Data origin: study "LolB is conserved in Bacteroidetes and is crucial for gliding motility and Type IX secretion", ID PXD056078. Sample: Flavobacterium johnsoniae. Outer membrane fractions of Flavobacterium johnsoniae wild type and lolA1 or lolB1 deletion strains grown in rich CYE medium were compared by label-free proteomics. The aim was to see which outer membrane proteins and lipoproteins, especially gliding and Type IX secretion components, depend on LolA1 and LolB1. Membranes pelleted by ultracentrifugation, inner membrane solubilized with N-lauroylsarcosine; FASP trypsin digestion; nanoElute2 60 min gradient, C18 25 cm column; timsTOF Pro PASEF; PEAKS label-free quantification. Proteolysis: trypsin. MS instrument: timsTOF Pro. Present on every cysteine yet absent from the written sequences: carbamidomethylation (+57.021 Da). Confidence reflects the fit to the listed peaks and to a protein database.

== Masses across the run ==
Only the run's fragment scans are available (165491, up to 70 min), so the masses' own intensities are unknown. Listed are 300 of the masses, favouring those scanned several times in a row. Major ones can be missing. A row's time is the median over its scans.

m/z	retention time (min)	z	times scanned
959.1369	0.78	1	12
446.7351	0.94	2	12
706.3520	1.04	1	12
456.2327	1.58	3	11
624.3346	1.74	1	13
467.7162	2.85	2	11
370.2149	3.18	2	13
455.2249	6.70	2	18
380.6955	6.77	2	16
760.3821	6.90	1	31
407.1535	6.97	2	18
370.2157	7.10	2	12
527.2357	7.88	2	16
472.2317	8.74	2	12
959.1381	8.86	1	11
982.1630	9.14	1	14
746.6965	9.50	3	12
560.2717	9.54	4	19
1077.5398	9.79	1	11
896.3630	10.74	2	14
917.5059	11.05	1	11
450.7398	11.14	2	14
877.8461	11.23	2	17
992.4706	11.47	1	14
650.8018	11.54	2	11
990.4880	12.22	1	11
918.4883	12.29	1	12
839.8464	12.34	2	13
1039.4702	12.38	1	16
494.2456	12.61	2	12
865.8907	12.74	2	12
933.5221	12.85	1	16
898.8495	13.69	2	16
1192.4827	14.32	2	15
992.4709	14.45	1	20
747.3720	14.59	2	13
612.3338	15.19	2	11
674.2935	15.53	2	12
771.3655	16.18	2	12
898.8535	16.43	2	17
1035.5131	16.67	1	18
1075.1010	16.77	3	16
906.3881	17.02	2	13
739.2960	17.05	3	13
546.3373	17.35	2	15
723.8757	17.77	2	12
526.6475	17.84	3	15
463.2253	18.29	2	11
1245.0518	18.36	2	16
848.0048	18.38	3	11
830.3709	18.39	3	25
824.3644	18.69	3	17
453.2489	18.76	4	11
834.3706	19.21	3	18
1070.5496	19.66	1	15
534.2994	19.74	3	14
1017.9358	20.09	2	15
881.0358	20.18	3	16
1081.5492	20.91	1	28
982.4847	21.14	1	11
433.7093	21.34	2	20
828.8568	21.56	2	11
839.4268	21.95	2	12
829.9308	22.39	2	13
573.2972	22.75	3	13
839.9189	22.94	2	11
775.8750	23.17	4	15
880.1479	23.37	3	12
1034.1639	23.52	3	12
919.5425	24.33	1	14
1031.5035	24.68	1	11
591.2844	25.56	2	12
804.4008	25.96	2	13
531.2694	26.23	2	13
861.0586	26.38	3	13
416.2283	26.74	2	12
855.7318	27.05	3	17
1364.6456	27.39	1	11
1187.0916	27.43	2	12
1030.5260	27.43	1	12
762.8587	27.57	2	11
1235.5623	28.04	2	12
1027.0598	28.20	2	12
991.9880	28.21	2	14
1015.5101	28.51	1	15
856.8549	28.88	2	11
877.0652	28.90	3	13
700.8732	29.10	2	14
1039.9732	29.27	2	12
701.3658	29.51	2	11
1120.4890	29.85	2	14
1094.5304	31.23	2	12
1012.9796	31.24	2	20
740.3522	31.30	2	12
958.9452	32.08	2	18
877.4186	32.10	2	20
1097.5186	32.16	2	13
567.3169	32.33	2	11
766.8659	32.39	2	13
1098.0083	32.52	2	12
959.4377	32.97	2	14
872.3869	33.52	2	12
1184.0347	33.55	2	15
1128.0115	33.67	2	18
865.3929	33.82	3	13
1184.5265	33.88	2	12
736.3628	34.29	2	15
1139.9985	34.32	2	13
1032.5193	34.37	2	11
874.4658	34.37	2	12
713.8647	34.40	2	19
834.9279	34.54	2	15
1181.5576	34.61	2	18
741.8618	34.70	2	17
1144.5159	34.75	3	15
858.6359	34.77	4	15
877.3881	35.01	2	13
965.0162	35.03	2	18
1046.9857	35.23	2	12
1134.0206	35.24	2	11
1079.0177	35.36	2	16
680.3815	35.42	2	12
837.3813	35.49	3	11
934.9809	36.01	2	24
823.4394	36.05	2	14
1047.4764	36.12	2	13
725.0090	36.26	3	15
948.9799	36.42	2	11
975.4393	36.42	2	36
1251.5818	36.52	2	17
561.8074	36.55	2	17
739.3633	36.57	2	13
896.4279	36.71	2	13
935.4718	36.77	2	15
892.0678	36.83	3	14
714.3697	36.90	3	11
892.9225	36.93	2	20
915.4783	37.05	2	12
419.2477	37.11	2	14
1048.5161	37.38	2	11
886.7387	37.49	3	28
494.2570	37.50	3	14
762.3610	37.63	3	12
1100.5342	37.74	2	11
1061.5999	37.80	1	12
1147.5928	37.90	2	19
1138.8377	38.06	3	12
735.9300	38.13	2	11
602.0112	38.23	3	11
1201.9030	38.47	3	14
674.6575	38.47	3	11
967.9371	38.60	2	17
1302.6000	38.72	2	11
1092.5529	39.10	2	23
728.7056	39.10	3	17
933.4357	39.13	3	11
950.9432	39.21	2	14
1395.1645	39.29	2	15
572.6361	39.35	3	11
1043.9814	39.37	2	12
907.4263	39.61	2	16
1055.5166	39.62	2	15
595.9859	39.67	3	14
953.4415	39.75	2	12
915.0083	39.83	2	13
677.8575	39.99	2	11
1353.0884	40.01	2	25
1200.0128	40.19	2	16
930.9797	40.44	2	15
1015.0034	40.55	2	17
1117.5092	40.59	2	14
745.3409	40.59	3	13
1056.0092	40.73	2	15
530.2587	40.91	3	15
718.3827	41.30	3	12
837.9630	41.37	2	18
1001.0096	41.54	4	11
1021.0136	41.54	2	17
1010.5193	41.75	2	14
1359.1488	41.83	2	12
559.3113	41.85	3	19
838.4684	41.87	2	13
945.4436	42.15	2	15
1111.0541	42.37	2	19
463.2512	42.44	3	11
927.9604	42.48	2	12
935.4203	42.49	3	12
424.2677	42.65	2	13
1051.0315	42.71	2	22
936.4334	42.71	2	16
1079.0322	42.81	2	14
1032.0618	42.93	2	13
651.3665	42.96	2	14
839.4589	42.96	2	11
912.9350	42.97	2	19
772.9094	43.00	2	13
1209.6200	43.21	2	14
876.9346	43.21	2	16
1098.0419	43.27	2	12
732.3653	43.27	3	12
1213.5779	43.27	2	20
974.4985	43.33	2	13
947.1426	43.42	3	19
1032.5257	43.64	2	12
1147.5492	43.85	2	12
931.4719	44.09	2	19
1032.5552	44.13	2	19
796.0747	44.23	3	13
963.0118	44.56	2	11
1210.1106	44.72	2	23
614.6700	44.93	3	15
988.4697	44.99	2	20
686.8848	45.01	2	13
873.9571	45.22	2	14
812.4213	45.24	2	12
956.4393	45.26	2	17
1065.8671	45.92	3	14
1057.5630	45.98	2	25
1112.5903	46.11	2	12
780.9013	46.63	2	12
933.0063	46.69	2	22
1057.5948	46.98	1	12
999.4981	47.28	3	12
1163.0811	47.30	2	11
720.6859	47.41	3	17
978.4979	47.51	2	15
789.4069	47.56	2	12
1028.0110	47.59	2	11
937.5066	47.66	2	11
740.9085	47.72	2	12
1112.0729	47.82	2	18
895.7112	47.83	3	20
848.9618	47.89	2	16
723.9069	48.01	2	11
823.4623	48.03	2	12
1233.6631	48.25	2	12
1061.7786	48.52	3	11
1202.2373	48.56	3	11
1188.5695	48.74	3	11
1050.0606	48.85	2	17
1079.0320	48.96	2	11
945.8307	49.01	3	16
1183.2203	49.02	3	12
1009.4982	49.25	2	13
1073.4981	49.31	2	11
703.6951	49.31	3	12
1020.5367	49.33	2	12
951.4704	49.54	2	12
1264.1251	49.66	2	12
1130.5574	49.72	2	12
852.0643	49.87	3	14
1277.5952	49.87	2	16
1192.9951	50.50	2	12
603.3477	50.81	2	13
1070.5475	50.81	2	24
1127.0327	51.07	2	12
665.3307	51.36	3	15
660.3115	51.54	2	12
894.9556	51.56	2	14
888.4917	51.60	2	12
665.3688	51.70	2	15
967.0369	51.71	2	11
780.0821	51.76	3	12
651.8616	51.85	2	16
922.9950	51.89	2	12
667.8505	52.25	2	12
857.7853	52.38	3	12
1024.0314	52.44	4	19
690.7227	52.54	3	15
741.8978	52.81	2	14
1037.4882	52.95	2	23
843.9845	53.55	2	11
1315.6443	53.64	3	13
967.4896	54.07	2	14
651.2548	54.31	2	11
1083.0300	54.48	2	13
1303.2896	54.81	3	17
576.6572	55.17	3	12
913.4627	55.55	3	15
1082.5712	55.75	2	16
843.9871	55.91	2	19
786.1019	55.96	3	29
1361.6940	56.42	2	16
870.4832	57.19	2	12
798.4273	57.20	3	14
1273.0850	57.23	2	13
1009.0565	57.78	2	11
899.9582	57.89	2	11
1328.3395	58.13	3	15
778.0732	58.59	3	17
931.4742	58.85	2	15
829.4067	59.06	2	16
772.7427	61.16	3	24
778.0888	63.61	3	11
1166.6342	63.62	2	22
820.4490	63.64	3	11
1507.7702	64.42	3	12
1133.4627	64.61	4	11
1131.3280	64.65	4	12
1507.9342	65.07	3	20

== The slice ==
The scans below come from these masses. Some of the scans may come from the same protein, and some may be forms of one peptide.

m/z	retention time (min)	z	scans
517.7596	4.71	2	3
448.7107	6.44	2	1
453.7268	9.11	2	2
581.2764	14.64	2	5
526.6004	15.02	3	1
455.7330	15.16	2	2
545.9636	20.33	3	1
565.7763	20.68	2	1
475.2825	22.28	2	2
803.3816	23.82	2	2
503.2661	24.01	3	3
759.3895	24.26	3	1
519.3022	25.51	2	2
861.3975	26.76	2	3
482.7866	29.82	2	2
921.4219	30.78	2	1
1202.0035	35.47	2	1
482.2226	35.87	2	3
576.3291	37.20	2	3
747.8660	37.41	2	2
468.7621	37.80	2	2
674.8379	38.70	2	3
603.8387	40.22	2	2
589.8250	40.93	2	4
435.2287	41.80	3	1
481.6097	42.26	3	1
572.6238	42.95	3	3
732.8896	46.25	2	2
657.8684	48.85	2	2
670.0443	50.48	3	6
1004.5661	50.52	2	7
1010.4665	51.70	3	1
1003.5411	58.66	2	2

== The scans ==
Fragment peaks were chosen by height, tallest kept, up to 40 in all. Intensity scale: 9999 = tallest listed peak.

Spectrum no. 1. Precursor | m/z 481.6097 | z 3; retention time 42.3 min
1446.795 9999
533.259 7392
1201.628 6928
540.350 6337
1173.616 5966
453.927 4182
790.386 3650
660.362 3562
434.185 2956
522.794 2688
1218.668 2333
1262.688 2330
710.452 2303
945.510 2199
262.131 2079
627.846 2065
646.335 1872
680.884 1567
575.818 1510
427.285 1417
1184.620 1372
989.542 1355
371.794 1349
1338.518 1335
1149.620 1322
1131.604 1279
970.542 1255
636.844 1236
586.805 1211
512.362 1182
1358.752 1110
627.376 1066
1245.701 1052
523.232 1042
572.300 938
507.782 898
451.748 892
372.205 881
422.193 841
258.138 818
Annotated peaks: y4 434.185, y5 +V 533.259, y6 +I 646.335, y8 +GS 790.386, b6 540.350, b8 +LG 710.452
Call: KAGLGLLGSIVGDDK
Certainty: good
From: D-lactate dehydrogenase (Cytochrome) (Fjoh_4811, A5FAF2)

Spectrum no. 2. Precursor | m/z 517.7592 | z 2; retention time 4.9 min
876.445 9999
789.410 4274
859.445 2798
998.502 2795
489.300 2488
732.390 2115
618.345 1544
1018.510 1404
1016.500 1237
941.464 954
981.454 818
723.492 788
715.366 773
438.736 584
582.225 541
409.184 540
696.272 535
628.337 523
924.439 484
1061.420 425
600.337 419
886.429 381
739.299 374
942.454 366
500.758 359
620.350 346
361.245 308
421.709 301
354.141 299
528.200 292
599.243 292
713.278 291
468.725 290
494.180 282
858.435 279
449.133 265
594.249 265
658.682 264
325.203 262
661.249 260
Annotated peaks: y3 +TIK 361.245, y4 +Q 489.300, y5 +E 618.345, y6 +N 732.390, y7 +G 789.410, y8 +S 876.445, y5-H2O 600.337, y6-NH3 715.366, y8-H2O 858.435, b6-H2O 528.200
Call: GTSGNEQTIK
Certainty: firm
From: Hypothetical lipoprotein (Fjoh_0151, A5FNN3)

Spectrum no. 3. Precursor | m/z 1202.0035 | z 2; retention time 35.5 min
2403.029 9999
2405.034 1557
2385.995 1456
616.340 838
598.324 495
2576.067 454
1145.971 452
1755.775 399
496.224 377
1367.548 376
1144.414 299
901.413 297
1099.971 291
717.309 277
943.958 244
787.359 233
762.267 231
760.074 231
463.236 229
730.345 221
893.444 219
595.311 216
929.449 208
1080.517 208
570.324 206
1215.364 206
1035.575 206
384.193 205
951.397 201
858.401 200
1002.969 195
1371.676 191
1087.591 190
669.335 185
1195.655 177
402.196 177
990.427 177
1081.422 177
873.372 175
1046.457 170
Annotated peaks: y6 730.345, y7 +G 787.359, y8 +A 858.401, y10 +GM 1046.457, b4 402.196, b6 +TI 616.340, b8 +YN 893.444, b4-H2O 384.193, b6-H2O 598.324
Call: NSTVTIYNSGCCGMAGSFGYEK
Certainty: good
From: D-lactate dehydrogenase (Cytochrome) (Fjoh_4811, A5FAF2)

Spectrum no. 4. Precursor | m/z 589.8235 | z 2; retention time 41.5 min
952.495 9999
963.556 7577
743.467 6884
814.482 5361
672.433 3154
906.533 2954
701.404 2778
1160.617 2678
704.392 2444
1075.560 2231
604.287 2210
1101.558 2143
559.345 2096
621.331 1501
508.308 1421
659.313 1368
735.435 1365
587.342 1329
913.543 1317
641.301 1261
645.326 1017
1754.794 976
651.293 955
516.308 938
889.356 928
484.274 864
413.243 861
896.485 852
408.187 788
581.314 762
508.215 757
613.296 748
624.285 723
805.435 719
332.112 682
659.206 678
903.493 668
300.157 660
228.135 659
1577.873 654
Annotated peaks: y5 559.345, y6 +I 672.433, y7 +A 743.467, y8 +Y 906.533, y9 +G 963.556, parent-NH3^2 581.314, internal AID 300.157, internal IDAL 413.243
Call: NTGYAIDALLK
Certainty: firm
From: D-lactate dehydrogenase (Cytochrome) (Fjoh_4811, A5FAF2)

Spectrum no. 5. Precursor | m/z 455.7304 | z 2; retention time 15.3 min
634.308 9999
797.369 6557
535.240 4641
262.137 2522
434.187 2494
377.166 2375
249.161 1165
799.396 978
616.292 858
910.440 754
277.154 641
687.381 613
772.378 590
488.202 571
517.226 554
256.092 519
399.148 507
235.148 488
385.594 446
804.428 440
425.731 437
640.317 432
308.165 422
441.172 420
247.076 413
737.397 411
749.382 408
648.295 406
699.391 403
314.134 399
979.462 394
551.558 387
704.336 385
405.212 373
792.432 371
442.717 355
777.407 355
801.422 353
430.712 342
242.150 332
Annotated peaks: y2 +DK 262.137, y6 634.308, y7 +Y 797.369, b2 +IY 277.154, y6-H2O 616.292, a2 249.161
Call: IYGSDIDK
Certainty: tentative
From: D-lactate dehydrogenase (Cytochrome) (Fjoh_4811, A5FAF2), if the peptide is right

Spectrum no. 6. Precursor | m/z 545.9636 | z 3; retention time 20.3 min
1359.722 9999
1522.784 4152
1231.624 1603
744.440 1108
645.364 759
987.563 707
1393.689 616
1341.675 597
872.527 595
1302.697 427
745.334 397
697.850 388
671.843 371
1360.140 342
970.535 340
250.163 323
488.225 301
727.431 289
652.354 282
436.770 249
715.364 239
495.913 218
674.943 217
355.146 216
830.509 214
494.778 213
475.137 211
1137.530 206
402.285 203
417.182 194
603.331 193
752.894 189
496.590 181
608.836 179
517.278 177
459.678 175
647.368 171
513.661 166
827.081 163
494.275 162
Annotated peaks: y3 +VRK 402.285, y5 +NE 645.364, y6 +V 744.440, y7 +K 872.527, y7^2 436.770, y8 +D 987.563, y8^2 494.275, y11 +SDI 1302.697, y12 +G 1359.722, y13 +Y 1522.784, y8-NH3 970.535, y12-NH3^2 671.843, y13-H2O^2 752.894
Call: IYGSDIDKVNEVRK
Certainty: firm
From: D-lactate dehydrogenase (Cytochrome) (Fjoh_4811, A5FAF2)

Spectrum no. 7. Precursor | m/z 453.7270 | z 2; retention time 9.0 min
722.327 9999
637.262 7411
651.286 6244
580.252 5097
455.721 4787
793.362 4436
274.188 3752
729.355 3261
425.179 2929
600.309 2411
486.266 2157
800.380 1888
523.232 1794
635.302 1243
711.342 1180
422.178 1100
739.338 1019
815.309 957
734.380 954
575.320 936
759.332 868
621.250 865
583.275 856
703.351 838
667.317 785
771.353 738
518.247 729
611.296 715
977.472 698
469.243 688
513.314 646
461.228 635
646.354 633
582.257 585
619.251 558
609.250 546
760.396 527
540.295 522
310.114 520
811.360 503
Annotated peaks: y3 +SCR 422.178, y4 +T 523.232, y5 +G 580.252, y6 +A 651.286, y7 +A 722.327, y8 +A 793.362
Call: IAAAGTSCR
Certainty: firm
From: D-lactate dehydrogenase (Cytochrome) (Fjoh_4811, A5FAF2)

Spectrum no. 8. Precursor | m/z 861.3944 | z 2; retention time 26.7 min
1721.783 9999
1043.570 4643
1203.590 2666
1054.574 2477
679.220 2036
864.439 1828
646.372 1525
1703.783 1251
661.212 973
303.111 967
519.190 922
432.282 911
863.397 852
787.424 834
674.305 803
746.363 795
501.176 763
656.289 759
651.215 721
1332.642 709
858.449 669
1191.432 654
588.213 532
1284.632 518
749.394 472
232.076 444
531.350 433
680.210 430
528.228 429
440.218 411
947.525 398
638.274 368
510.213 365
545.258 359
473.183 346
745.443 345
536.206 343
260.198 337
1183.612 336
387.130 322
Annotated peaks: y2 +LK 260.198, y4 +AT 432.282, y5 +V 531.350, y6 +D 646.372, y7 +V 745.443, y10 +PSN 1043.570, y11 +C 1203.590, y12 +E 1332.642, b2 +AC 232.076, b3 +A 303.111, b5 +SE 519.190, b6 +C 679.220, b11 1191.432, b5-H2O 501.176, b6-H2O 661.212, parent 1721.783, internal ECP 387.130
Call: ACASECPSNVDVATLK
Certainty: firm
From: D-lactate dehydrogenase (Cytochrome) (Fjoh_4811, A5FAF2)

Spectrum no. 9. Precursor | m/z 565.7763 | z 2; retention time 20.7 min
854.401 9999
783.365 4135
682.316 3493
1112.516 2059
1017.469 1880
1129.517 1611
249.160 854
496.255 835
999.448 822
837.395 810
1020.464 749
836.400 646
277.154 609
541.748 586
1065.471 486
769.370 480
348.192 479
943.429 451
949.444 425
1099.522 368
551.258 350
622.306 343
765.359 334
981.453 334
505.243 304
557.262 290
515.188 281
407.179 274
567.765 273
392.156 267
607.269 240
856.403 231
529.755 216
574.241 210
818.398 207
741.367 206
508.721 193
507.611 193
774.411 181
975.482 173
Annotated peaks: y4 496.255, y6 +DA 682.316, y7 +T 783.365, y8 +A 854.401, y9 +Y 1017.469, b2 +LY 277.154, b3 +A 348.192, y7-H2O 765.359, y9-H2O 999.448, a2 249.160, parent-NH3^2 557.262
Call: LYATDASAYR
Certainty: firm
From: D-lactate dehydrogenase (Cytochrome) (Fjoh_4811, A5FAF2)

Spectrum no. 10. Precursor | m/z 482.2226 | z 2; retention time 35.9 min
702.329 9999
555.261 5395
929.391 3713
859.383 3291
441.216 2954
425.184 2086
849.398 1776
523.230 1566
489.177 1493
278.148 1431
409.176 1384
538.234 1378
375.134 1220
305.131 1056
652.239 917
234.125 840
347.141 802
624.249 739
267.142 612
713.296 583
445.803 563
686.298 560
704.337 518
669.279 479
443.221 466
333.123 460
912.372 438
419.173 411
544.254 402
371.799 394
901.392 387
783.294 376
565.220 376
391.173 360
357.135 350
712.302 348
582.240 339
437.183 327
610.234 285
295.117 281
Annotated peaks: y3 +YMK 441.216, y4 +N 555.261, y5 +F 702.329, y6 +F 849.398, b4 523.230, b5 +Y 686.298, y4-NH3 538.234, b3-H2O 391.173, a2 234.125, internal FNY 425.184
Call: NFFNYMK
Certainty: firm
From: Hypothetical lipoprotein (Fjoh_0151, A5FNN3)

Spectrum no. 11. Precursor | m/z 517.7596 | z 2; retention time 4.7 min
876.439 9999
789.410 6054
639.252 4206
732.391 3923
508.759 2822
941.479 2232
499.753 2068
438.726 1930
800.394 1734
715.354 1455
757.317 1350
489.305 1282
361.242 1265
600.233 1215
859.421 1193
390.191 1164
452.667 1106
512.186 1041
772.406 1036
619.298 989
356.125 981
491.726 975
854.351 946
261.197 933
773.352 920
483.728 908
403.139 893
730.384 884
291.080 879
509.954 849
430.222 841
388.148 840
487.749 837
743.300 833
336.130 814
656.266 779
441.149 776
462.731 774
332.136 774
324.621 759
The same precursor as scan 2 and at about the same time. The peaks in common include that scan's y3, y4, y6, y7 and y8.
Annotated peaks: y3 +TIK 361.242, y4 +Q 489.305, y6 +NE 732.391, y7 +G 789.410, y8 +S 876.439, y8^2 438.726, y6-NH3 715.354, y8-NH3 859.421, b7-H2O 656.266, b8-H2O 757.317, parent-H2O^2 508.759, internal SGNE 388.148
Call: GTSGNEQTIK
Certainty: firm
From: Hypothetical lipoprotein (Fjoh_0151, A5FNN3)

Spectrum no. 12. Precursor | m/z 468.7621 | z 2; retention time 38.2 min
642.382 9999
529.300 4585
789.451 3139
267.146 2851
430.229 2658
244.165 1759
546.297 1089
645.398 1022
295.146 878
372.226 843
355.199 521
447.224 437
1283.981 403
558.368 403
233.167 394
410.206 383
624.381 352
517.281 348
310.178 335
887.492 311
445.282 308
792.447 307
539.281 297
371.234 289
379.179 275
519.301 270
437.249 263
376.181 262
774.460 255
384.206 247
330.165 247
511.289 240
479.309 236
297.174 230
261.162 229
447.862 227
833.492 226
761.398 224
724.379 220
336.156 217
Annotated peaks: y2 +PK 244.165, y4 +GE 430.229, y5 +V 529.300, y6 +I 642.382, y7 +F 789.451, b2 +FF 295.146, y3-H2O 355.199, y5-H2O 511.289, y6-H2O 624.381, a2 267.146, internal FI-CO 233.167, internal FI 261.162
Call: FFIVGEPK
Certainty: tentative
Other candidates: FFLVGEPK, tentative
From: D-lactate dehydrogenase (Cytochrome) (Fjoh_4811, A5FAF2)

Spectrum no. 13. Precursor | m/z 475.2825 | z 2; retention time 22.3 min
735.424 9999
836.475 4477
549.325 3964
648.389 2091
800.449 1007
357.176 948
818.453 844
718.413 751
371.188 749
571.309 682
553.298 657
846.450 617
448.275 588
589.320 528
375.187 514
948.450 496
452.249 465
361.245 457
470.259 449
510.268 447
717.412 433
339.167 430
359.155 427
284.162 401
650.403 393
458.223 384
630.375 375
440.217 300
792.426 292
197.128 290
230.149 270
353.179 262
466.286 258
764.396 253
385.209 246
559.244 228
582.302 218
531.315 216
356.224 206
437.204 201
Annotated peaks: y3 +ITK 361.245, y4 +S 448.275, y5 +T 549.325, y6 +V 648.389, y7 +S 735.424, y8 +T 836.475, b6 589.320, y2-H2O 230.149, y5-H2O 531.315, y6-H2O 630.375, y7-H2O 717.412, y8-H2O 818.453, b2-H2O 197.128, b3-H2O 284.162, b6-H2O 571.309, internal SVTS 375.187
Call: LTSVTSITK
Certainty: firm
From: Hypothetical lipoprotein (Fjoh_0151, A5FNN3)

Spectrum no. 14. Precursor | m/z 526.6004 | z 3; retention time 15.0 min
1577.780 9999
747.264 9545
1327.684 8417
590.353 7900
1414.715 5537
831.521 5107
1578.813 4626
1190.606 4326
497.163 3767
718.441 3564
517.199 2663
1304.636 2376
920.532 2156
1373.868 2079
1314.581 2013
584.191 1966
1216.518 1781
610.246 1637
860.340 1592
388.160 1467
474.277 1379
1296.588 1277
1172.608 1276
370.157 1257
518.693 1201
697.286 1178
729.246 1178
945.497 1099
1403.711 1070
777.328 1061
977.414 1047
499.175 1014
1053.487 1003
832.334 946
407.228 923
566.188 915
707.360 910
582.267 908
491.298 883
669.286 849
Annotated peaks: y6 590.353, y7 +K 718.441, y8 +I 831.521, y11 +EDD 1190.606, y12 +H 1327.684, y13 +S 1414.715, b3 +YSH 388.160, b4 +E 517.199, b6 +DD 747.264, b7 +I 860.340, y11-H2O 1172.608, b3-H2O 370.157, b6-H2O 729.246, b11-NH3 1216.518, b12-H2O 1314.581, parent 1577.780, internal HEDD 497.163
Call: YSHEDDIKTGSVVK
Certainty: firm
From: Hypothetical lipoprotein (Fjoh_0151, A5FNN3)

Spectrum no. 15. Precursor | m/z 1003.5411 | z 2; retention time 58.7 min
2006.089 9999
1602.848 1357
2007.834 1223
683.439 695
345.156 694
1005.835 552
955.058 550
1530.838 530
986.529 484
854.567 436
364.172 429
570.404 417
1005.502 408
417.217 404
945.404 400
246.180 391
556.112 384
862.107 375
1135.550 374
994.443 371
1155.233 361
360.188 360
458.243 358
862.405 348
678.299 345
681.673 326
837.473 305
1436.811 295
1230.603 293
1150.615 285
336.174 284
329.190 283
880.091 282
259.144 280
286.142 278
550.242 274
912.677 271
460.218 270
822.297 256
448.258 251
Annotated peaks: y2 +VK 246.180, y6 683.439, y14 1530.838, b5-H2O 458.243, parent 2006.089
Call: FGSIAPSMTNFVANLPLVK
Certainty: tentative
From: D-lactate dehydrogenase (Cytochrome) (Fjoh_4811, A5FAF2), if the peptide is right

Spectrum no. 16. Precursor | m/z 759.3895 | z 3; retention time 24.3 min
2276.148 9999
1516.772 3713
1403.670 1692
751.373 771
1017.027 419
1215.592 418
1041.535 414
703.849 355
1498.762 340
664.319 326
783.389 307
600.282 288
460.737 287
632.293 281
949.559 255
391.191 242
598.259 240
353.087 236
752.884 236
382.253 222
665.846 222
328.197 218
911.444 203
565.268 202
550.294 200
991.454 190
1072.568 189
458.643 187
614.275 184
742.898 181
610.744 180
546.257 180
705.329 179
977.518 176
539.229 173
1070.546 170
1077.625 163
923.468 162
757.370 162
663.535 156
Annotated peaks: y6^2 382.253, y8 +GE 949.559, y10 +GA 1077.625, y18^2 977.518, y19^2 +Q 1041.535, b7 757.370, b9 +YA 991.454, b11^2 +HA 600.282, b13^2 +GA 664.319, b19^2 1017.027
Call: HGQSAIYYAHAGAGELHLRPK
Certainty: good
From: D-lactate dehydrogenase (Cytochrome) (Fjoh_4811, A5FAF2)

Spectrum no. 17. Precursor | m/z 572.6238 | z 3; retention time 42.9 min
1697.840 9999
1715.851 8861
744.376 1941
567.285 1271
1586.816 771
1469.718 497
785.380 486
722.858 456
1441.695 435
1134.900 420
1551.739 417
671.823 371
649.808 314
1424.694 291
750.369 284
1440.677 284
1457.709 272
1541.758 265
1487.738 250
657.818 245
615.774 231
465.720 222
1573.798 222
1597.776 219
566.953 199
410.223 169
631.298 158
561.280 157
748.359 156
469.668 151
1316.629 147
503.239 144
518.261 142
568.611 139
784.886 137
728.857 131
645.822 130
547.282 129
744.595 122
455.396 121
Annotated peaks: none made
Call: no confident match

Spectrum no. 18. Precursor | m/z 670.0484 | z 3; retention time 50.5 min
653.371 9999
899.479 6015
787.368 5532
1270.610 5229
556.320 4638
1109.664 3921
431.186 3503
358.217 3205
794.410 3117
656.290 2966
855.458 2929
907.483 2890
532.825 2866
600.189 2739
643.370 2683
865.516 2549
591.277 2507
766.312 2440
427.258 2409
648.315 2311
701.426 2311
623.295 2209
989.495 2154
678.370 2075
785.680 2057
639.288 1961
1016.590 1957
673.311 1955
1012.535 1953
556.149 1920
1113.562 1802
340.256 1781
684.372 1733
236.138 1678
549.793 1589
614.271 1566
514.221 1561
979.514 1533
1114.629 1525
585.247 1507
Annotated peaks: y5 556.320, y6 +P 653.371, y8 +LV 865.516, y10 +PF 1109.664, b3 +LIL 340.256, b9 899.479, b10-NH3 979.514
Call: LILEASSANPFLVPPGNIR
Certainty: good
From: Hypothetical lipoprotein (Fjoh_0151, A5FNN3)

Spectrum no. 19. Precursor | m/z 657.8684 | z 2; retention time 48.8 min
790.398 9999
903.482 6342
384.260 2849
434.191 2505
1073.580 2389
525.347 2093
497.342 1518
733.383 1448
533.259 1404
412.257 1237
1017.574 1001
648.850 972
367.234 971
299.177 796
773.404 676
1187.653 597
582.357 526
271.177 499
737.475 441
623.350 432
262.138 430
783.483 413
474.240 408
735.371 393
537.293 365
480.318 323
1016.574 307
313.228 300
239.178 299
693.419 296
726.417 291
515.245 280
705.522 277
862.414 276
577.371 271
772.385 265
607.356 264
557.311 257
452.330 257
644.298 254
Against scan 1, the neutral mass is about 128.09 Da lighter. Recurring here: that scan's y4, y5 and y8. Shifted by that mass: that scan's b6 to 412.257 (b5 here), b8 to 582.357 (b7 here).
Annotated peaks: y2 +DK 262.138, y4 +GD 434.191, y5 +V 533.259, y7 +SI 733.383, y8 +G 790.398, y9 +L 903.482, y10 +L 1016.574, y11 +G 1073.580, y11^2 537.293, b4 299.177, b5 +L 412.257, b6 +L 525.347, b7 +G 582.357, y5-H2O 515.245, y8-H2O 772.385, a4 271.177, a5 384.260, parent-H2O^2 648.850
Call: AGLGLLGSIVGDDK
Certainty: firm
From: D-lactate dehydrogenase (Cytochrome) (Fjoh_4811, A5FAF2)

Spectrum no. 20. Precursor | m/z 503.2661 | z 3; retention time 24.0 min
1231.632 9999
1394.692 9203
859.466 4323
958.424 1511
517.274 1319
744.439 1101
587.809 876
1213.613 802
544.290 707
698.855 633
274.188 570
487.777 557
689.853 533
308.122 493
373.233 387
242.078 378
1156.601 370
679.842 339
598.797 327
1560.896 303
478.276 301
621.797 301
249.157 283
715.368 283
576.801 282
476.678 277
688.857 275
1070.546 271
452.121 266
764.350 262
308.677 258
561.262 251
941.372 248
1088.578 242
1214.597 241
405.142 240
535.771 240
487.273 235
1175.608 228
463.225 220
Against scan 6, the neutral mass is about 128.09 Da lighter. Moved by the same mass: scan 6's y3 to 274.188 (y2 here), y5 to 517.274 (y4 here), y7 to 744.439 (y6 here), y8 to 859.466 (y7 here), y12 to 1231.632 (y11 here).
Annotated peaks: y2 +VR 274.188, y4 +NE 517.274, y5^2 +V 308.677, y6 +K 744.439, y7 +D 859.466, y9^2 +DI 544.290, y10^2 +S 587.809, y11 +G 1231.632, y12 +Y 1394.692, b7 764.350, y9-NH3 1070.546, y10-H2O 1156.601, y11-H2O 1213.613, y11-NH3 1214.597
Call: IYGSDIDKVNEVR
Certainty: firm
From: D-lactate dehydrogenase (Cytochrome) (Fjoh_4811, A5FAF2)

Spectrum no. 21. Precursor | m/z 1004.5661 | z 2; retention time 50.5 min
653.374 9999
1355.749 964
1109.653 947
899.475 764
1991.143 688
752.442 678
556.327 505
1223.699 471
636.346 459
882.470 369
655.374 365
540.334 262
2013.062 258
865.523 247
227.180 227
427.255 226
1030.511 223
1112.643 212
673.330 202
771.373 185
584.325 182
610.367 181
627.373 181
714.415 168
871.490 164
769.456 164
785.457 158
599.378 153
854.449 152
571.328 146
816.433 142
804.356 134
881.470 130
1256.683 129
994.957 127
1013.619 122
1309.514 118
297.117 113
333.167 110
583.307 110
The same neutral mass as scan 18, at another charge and at about the same time. The peaks in common include that scan's b9, y5, y6, y8 and y10.
Annotated peaks: y5 556.327, y6 +P 653.374, y7 +V 752.442, y8 +L 865.523, y10 +PF 1109.653, y11 +N 1223.699, b5 540.334, b6 +S 627.373, b7 +S 714.415, b9 +AN 899.475, b12 +PFL 1256.683, b13 +V 1355.749, y6-NH3 636.346, b9-H2O 881.470, b9-NH3 882.470, a6 599.378, a9 871.490, internal ILEA 427.255
Call: LILEASSANPFLVPPGNIR
Certainty: firm
From: Hypothetical lipoprotein (Fjoh_0151, A5FNN3)

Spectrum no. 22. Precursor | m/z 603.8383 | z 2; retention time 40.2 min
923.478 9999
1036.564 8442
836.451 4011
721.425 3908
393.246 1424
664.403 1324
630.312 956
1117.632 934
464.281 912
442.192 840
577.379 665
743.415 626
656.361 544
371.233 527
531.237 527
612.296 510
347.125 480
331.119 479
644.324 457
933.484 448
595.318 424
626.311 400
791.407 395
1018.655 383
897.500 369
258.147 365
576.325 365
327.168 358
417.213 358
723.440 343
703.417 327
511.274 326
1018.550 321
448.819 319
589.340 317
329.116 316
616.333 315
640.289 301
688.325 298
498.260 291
Annotated peaks: y3 +VFK 393.246, y4 +A 464.281, y5 +L 577.379, y6 +S 664.403, y7 +G 721.425, y8 +D 836.451, y9 +S 923.478, y10 +L 1036.564, b4 371.233, b7 +DGS 630.312, y7-H2O 703.417, y10-H2O 1018.550, y11-H2O 1117.632, b7-H2O 612.296, parent-NH3^2 595.318, internal GSL 258.147
Call: AVLSDGSLAVFK
Certainty: firm
From: D-lactate dehydrogenase (Cytochrome) (Fjoh_4811, A5FAF2)

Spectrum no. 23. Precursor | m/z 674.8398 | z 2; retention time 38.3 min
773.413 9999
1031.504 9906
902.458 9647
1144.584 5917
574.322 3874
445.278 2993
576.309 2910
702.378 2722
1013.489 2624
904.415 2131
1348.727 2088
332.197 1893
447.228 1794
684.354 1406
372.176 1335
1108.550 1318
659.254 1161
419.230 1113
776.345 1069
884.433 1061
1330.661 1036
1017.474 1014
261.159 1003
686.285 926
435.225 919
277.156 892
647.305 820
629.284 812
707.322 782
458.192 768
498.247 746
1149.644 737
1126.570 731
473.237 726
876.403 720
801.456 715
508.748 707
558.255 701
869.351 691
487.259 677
Annotated peaks: y2 +NK 261.159, y3 +A 332.197, y4 +I 445.278, y5 +E 574.322, y6 +Q 702.378, y7 +A 773.413, y8 +E 902.458, y9 +E 1031.504, y10 +L 1144.584, b4 447.228, b6 +EA 647.305, b8 +QE 904.415, b9 +I 1017.474, y8-H2O 884.433, y9-H2O 1013.489, y10-H2O 1126.570, b5-H2O 558.255, b6-H2O 629.284, a4 419.230, internal LEE 372.176, internal EEAQ 458.192
Call: GFLEEAQEIANK
Certainty: firm
From: D-lactate dehydrogenase (Cytochrome) (Fjoh_4811, A5FAF2)

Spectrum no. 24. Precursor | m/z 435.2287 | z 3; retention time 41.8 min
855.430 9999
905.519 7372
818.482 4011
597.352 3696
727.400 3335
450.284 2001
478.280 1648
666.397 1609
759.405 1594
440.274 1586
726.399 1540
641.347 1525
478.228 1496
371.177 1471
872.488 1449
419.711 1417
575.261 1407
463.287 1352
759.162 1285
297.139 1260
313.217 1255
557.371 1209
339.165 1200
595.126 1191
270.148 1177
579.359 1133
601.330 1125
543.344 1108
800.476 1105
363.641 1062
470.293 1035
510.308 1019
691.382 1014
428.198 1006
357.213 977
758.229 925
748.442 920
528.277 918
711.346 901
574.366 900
Annotated peaks: y3 +FKR 450.284, y4 +F 597.352, y5 +E 726.399, y6 +E 855.430, y8^2 +TV 528.277, y6-NH3^2 419.711
Call: TFTVEEFFKR
Certainty: firm
From: D-lactate dehydrogenase (Cytochrome) (Fjoh_4811, A5FAF2)

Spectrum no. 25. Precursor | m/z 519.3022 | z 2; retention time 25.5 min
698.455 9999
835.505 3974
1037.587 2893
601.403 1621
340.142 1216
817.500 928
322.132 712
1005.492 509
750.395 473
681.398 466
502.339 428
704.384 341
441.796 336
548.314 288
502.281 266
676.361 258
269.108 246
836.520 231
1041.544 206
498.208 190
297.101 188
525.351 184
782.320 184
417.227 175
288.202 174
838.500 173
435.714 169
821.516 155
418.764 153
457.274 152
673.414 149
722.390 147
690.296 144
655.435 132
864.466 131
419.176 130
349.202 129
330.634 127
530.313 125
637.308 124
Annotated peaks: y2 +LR 288.202, y4 +TI 502.339, y5 +V 601.403, y6 +P 698.455, y7 +H 835.505, b3 +AMH 340.142, b6 +PVT 637.308, b7 +I 750.395, y7-H2O 817.500, b3-H2O 322.132, parent 1037.587, internal MH 269.108
Call: AMHPVTILR
Certainty: firm
From: D-lactate dehydrogenase (Cytochrome) (Fjoh_4811, A5FAF2)

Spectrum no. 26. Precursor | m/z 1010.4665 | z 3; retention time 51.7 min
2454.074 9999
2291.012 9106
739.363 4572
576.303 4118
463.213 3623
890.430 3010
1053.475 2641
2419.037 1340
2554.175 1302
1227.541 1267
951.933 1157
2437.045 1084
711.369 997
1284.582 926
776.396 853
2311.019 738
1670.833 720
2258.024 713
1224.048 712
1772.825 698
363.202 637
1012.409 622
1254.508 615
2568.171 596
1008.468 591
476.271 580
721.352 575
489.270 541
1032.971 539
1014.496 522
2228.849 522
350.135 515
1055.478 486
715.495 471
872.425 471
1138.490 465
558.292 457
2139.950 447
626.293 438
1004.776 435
Annotated peaks: y3 +STR 363.202, y7 776.396, y8 +N 890.430, y9 +Y 1053.475, y15 1772.825, y17^2 +YE 1032.971, y19 +PE 2291.012, y20 +Y 2454.074, y20^2 1227.541, b3 +SDF 350.135, b4 +L 463.213, b5 +I 576.303, b6 +Y 739.363, b17 2139.950, b19 +NG 2311.019, y8-H2O 872.425, y20-NH3 2437.045, b5-H2O 558.292, b6-H2O 721.352, a6 711.369, parent-NH3^3 1004.776, internal DFLI 489.270
Call: SDFLIYPEYEITNDEFYNGNEISTR
Certainty: good
From: Hypothetical lipoprotein (Fjoh_0151, A5FNN3)

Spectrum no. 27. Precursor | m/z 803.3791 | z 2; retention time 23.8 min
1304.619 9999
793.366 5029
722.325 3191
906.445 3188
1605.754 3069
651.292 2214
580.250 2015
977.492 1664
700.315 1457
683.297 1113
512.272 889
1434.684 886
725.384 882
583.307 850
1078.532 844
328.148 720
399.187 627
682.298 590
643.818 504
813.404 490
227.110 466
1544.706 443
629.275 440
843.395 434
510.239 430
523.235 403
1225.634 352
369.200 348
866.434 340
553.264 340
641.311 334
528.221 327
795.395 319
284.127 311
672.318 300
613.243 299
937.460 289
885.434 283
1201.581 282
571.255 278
Relative to scan 7, this peptide measures about 699.30 Da heavier. Shared peaks include that scan's y4, y5, y6, y7 and y8.
Annotated peaks: y4 523.235, y5 +G 580.250, y6 +A 651.292, y7 +A 722.325, y8 +A 793.366, y9 +I 906.445, y10 +A 977.492, y11 +T 1078.532, y13 +PE 1304.619, b4 399.187, b5 +E 528.221, b6 +T 629.275, b7 +A 700.315, b8 +I 813.404, y13-H2O^2 643.818, b3-H2O 284.127, b7-H2O 682.298, b8-H2O 795.395, b9-H2O 866.434, b10-H2O 937.460, a7 672.318, parent 1605.754, internal TEP 328.148, internal PETAI 512.272, internal PETAIA 583.307
Call: ATEPETAIAAAGTSCR
Certainty: firm
From: D-lactate dehydrogenase (Cytochrome) (Fjoh_4811, A5FAF2)

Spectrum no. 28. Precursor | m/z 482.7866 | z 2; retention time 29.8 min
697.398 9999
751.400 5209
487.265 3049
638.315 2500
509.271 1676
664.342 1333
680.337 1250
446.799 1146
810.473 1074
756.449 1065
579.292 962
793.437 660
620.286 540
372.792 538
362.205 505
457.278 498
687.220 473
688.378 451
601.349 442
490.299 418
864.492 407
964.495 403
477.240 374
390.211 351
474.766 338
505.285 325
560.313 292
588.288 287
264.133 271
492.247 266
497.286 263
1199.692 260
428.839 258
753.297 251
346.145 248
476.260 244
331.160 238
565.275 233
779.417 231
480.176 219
Annotated peaks: none made
Call: unassigned

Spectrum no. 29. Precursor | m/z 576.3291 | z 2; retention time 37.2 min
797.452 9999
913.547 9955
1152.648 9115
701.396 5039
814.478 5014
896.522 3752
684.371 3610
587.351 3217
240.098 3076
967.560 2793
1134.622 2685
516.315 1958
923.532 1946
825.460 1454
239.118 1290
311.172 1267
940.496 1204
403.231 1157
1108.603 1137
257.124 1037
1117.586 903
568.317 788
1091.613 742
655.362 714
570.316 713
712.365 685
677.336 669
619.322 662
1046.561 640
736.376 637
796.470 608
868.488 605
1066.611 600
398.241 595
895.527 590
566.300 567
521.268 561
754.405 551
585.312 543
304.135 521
Annotated peaks: y7 923.532, b7 814.478, b7-H2O 796.470, b7-NH3 797.452
Call: IDRLTSKYR
Certainty: good
From: Regulator (BKM63_08775, A0A1J7CB65)

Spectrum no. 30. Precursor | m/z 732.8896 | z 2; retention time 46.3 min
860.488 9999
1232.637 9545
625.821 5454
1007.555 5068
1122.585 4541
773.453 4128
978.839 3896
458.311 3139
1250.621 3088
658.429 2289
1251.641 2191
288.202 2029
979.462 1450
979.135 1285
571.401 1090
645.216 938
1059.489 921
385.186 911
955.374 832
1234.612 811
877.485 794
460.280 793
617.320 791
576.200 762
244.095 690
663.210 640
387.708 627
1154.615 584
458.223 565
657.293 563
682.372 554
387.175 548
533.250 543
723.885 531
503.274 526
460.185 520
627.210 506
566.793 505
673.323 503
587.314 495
Annotated peaks: y2 +LR 288.202, y4 +GI 458.311, y5 +L 571.401, y6 +S 658.429, y7 +D 773.453, y8 +S 860.488, y9 +F 1007.555, y10 +D 1122.585, y11 +Q 1250.621, y11^2 625.821, y12^2 +I 682.372, b4 458.223, y11-H2O 1232.637, y11-NH3^2 617.320, parent-H2O^2 723.885, internal QD 244.095
Call: TIQDFSDSLGILR
Certainty: firm
From: D-lactate dehydrogenase (Cytochrome) (Fjoh_4811, A5FAF2)

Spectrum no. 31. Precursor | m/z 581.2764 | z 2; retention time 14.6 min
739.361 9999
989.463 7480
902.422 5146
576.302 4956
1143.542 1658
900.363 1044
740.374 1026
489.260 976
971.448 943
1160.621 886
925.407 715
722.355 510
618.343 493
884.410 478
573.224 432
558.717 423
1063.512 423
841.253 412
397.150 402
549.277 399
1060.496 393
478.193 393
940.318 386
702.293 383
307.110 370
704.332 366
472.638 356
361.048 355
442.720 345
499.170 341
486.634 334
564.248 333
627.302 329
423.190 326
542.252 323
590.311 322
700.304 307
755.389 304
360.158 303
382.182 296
Annotated peaks: y5 489.260, y6 +S 576.302, y7 +Y 739.361, y8 +Y 902.422, y9 +S 989.463, y10 +A 1060.496, b4 423.190, y8-H2O 884.410, y9-H2O 971.448, b9-H2O 900.363
Call: TASYYSGSTPK
Certainty: firm
From: Hypothetical lipoprotein (Fjoh_0151, A5FNN3)

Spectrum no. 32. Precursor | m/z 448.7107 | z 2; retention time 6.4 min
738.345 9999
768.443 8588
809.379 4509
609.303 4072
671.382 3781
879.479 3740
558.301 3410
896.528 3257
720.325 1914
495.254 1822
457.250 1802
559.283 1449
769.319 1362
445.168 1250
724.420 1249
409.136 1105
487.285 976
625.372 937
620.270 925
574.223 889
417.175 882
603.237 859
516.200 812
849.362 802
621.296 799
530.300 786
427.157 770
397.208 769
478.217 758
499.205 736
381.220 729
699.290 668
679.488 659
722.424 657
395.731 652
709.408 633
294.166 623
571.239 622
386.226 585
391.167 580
Annotated peaks: y3 +SFK 381.220, y4 +N 495.254, y5 +N 609.303, y6 +E 738.345, y7 +A 809.379, b5 516.200, b6 +S 603.237, y6-H2O 720.325, internal ENNS 445.168
Call: SAENNSFK
Certainty: firm
From: D-lactate dehydrogenase (Cytochrome) (Fjoh_4811, A5FAF2)

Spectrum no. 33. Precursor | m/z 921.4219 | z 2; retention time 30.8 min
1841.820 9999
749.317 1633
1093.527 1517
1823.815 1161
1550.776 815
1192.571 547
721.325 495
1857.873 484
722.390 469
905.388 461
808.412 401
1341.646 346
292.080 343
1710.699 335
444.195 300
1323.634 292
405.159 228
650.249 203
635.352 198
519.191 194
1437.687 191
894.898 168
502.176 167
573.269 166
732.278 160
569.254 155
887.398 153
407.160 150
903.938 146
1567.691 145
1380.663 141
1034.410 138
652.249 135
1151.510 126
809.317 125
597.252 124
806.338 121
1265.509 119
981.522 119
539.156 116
Annotated peaks: y8 808.412, y11 +GNN 1093.527, y13 +MV 1323.634, y14 +G 1380.663, y15 +G 1437.687, y16 +I 1550.776, b2 +CM 292.080, b3 +I 405.159, b6 +GGM 650.249, b7 +V 749.317, b8 +G 806.338, b10 +NN 1034.410, b13 +SSG 1265.509, a7 721.325
Call: CMIGGMVGNNSSGTTSIR
Certainty: firm
From: D-lactate dehydrogenase (Cytochrome) (Fjoh_4811, A5FAF2)

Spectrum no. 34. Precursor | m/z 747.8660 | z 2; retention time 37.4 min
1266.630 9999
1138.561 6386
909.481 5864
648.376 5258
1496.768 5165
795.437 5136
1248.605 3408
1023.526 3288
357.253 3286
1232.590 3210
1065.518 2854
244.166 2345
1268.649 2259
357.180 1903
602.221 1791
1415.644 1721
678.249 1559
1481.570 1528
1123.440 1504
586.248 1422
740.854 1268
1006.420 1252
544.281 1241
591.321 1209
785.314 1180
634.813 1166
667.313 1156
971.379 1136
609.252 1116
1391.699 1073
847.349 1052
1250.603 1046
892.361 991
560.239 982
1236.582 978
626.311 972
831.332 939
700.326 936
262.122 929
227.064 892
Annotated peaks: y2 +PK 244.166, y3 +L 357.253, y6 +GYA 648.376, y7 +F 795.437, y8 +N 909.481, y9 +N 1023.526, y10 +D 1138.561, y11 +Q 1266.630, b3 +DLQ 357.180, b5 +DN 586.248, b7 +NF 847.349, y11-H2O 1248.605
Call: DLQDNNFGYALPK
Certainty: firm
From: D-lactate dehydrogenase (Cytochrome) (Fjoh_4811, A5FAF2)

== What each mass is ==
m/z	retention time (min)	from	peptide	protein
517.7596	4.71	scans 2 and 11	GTSGNEQTIK	Hypothetical lipoprotein (A5FNN3)
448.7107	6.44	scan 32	SAENNSFK	D-lactate dehydrogenase (Cytochrome) (A5FAF2)
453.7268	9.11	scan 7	IAAAGTSCR	D-lactate dehydrogenase (Cytochrome) (A5FAF2)
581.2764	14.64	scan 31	TASYYSGSTPK	Hypothetical lipoprotein (A5FNN3)
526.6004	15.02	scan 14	YSHEDDIKTGSVVK	Hypothetical lipoprotein (A5FNN3)
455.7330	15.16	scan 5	IYGSDIDK (only a guess)	D-lactate dehydrogenase (Cytochrome) (A5FAF2), if the peptide is right
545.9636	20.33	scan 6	IYGSDIDKVNEVRK	D-lactate dehydrogenase (Cytochrome) (A5FAF2)
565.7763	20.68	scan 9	LYATDASAYR	D-lactate dehydrogenase (Cytochrome) (A5FAF2)
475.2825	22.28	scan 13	LTSVTSITK	Hypothetical lipoprotein (A5FNN3)
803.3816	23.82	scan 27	ATEPETAIAAAGTSCR	D-lactate dehydrogenase (Cytochrome) (A5FAF2)
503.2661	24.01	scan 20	IYGSDIDKVNEVR	D-lactate dehydrogenase (Cytochrome) (A5FAF2)
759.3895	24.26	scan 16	HGQSAIYYAHAGAGELHLRPK	D-lactate dehydrogenase (Cytochrome) (A5FAF2)
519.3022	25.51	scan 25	AMHPVTILR	D-lactate dehydrogenase (Cytochrome) (A5FAF2)
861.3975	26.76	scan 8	ACASECPSNVDVATLK	D-lactate dehydrogenase (Cytochrome) (A5FAF2)
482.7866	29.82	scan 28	unknown	-
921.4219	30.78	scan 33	CMIGGMVGNNSSGTTSIR	D-lactate dehydrogenase (Cytochrome) (A5FAF2)
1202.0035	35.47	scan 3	NSTVTIYNSGCCGMAGSFGYEK	D-lactate dehydrogenase (Cytochrome) (A5FAF2)
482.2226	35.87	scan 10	NFFNYMK	Hypothetical lipoprotein (A5FNN3)
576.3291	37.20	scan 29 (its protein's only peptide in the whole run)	IDRLTSKYR	Regulator (A0A1J7CB65) (rests on one peptide)
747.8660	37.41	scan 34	DLQDNNFGYALPK	D-lactate dehydrogenase (Cytochrome) (A5FAF2)
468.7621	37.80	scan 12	FFIVGEPK (I or L uncertain)	D-lactate dehydrogenase (Cytochrome) (A5FAF2)
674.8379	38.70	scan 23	GFLEEAQEIANK	D-lactate dehydrogenase (Cytochrome) (A5FAF2)
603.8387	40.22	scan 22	AVLSDGSLAVFK	D-lactate dehydrogenase (Cytochrome) (A5FAF2)
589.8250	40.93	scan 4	NTGYAIDALLK	D-lactate dehydrogenase (Cytochrome) (A5FAF2)
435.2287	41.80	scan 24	TFTVEEFFKR	D-lactate dehydrogenase (Cytochrome) (A5FAF2)
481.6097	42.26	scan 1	KAGLGLLGSIVGDDK	D-lactate dehydrogenase (Cytochrome) (A5FAF2)
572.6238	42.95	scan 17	unknown	-
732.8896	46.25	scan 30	TIQDFSDSLGILR	D-lactate dehydrogenase (Cytochrome) (A5FAF2)
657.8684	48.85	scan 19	AGLGLLGSIVGDDK	D-lactate dehydrogenase (Cytochrome) (A5FAF2)
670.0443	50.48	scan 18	LILEASSANPFLVPPGNIR	Hypothetical lipoprotein (A5FNN3)
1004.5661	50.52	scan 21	LILEASSANPFLVPPGNIR	Hypothetical lipoprotein (A5FNN3)
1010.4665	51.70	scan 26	SDFLIYPEYEITNDEFYNGNEISTR	Hypothetical lipoprotein (A5FNN3)
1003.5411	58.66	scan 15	FGSIAPSMTNFVANLPLVK (uncertain)	D-lactate dehydrogenase (Cytochrome) (A5FAF2), if the peptide is right

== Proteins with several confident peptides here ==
- Scans 1, 3, 4, 6, 7, 8, 9, 12, 16, 19, 20, 22, 23, 24, 25, 27, 30, 32, 33 and 34: 20 peptides of D-lactate dehydrogenase (Cytochrome) (Fjoh_4811, A5FAF2). These scans cover residues 27-36, 136-153, 166-177, 227-237, 329-336, 362-402, 431-451, 548-560, 632-647, 723-730, 780-791, 838-847, 892-913, 933-948 and 959-967 of its 971 residues. Scans 5 and 15 may belong here too.
- Scans 2, 10, 11, 13, 14, 18, 21, 26 and 31: 7 peptides of Hypothetical lipoprotein (Fjoh_0151, A5FNN3). These scans cover residues 54-63, 67-77, 133-141, 178-216 and 225-250 of its 280 residues.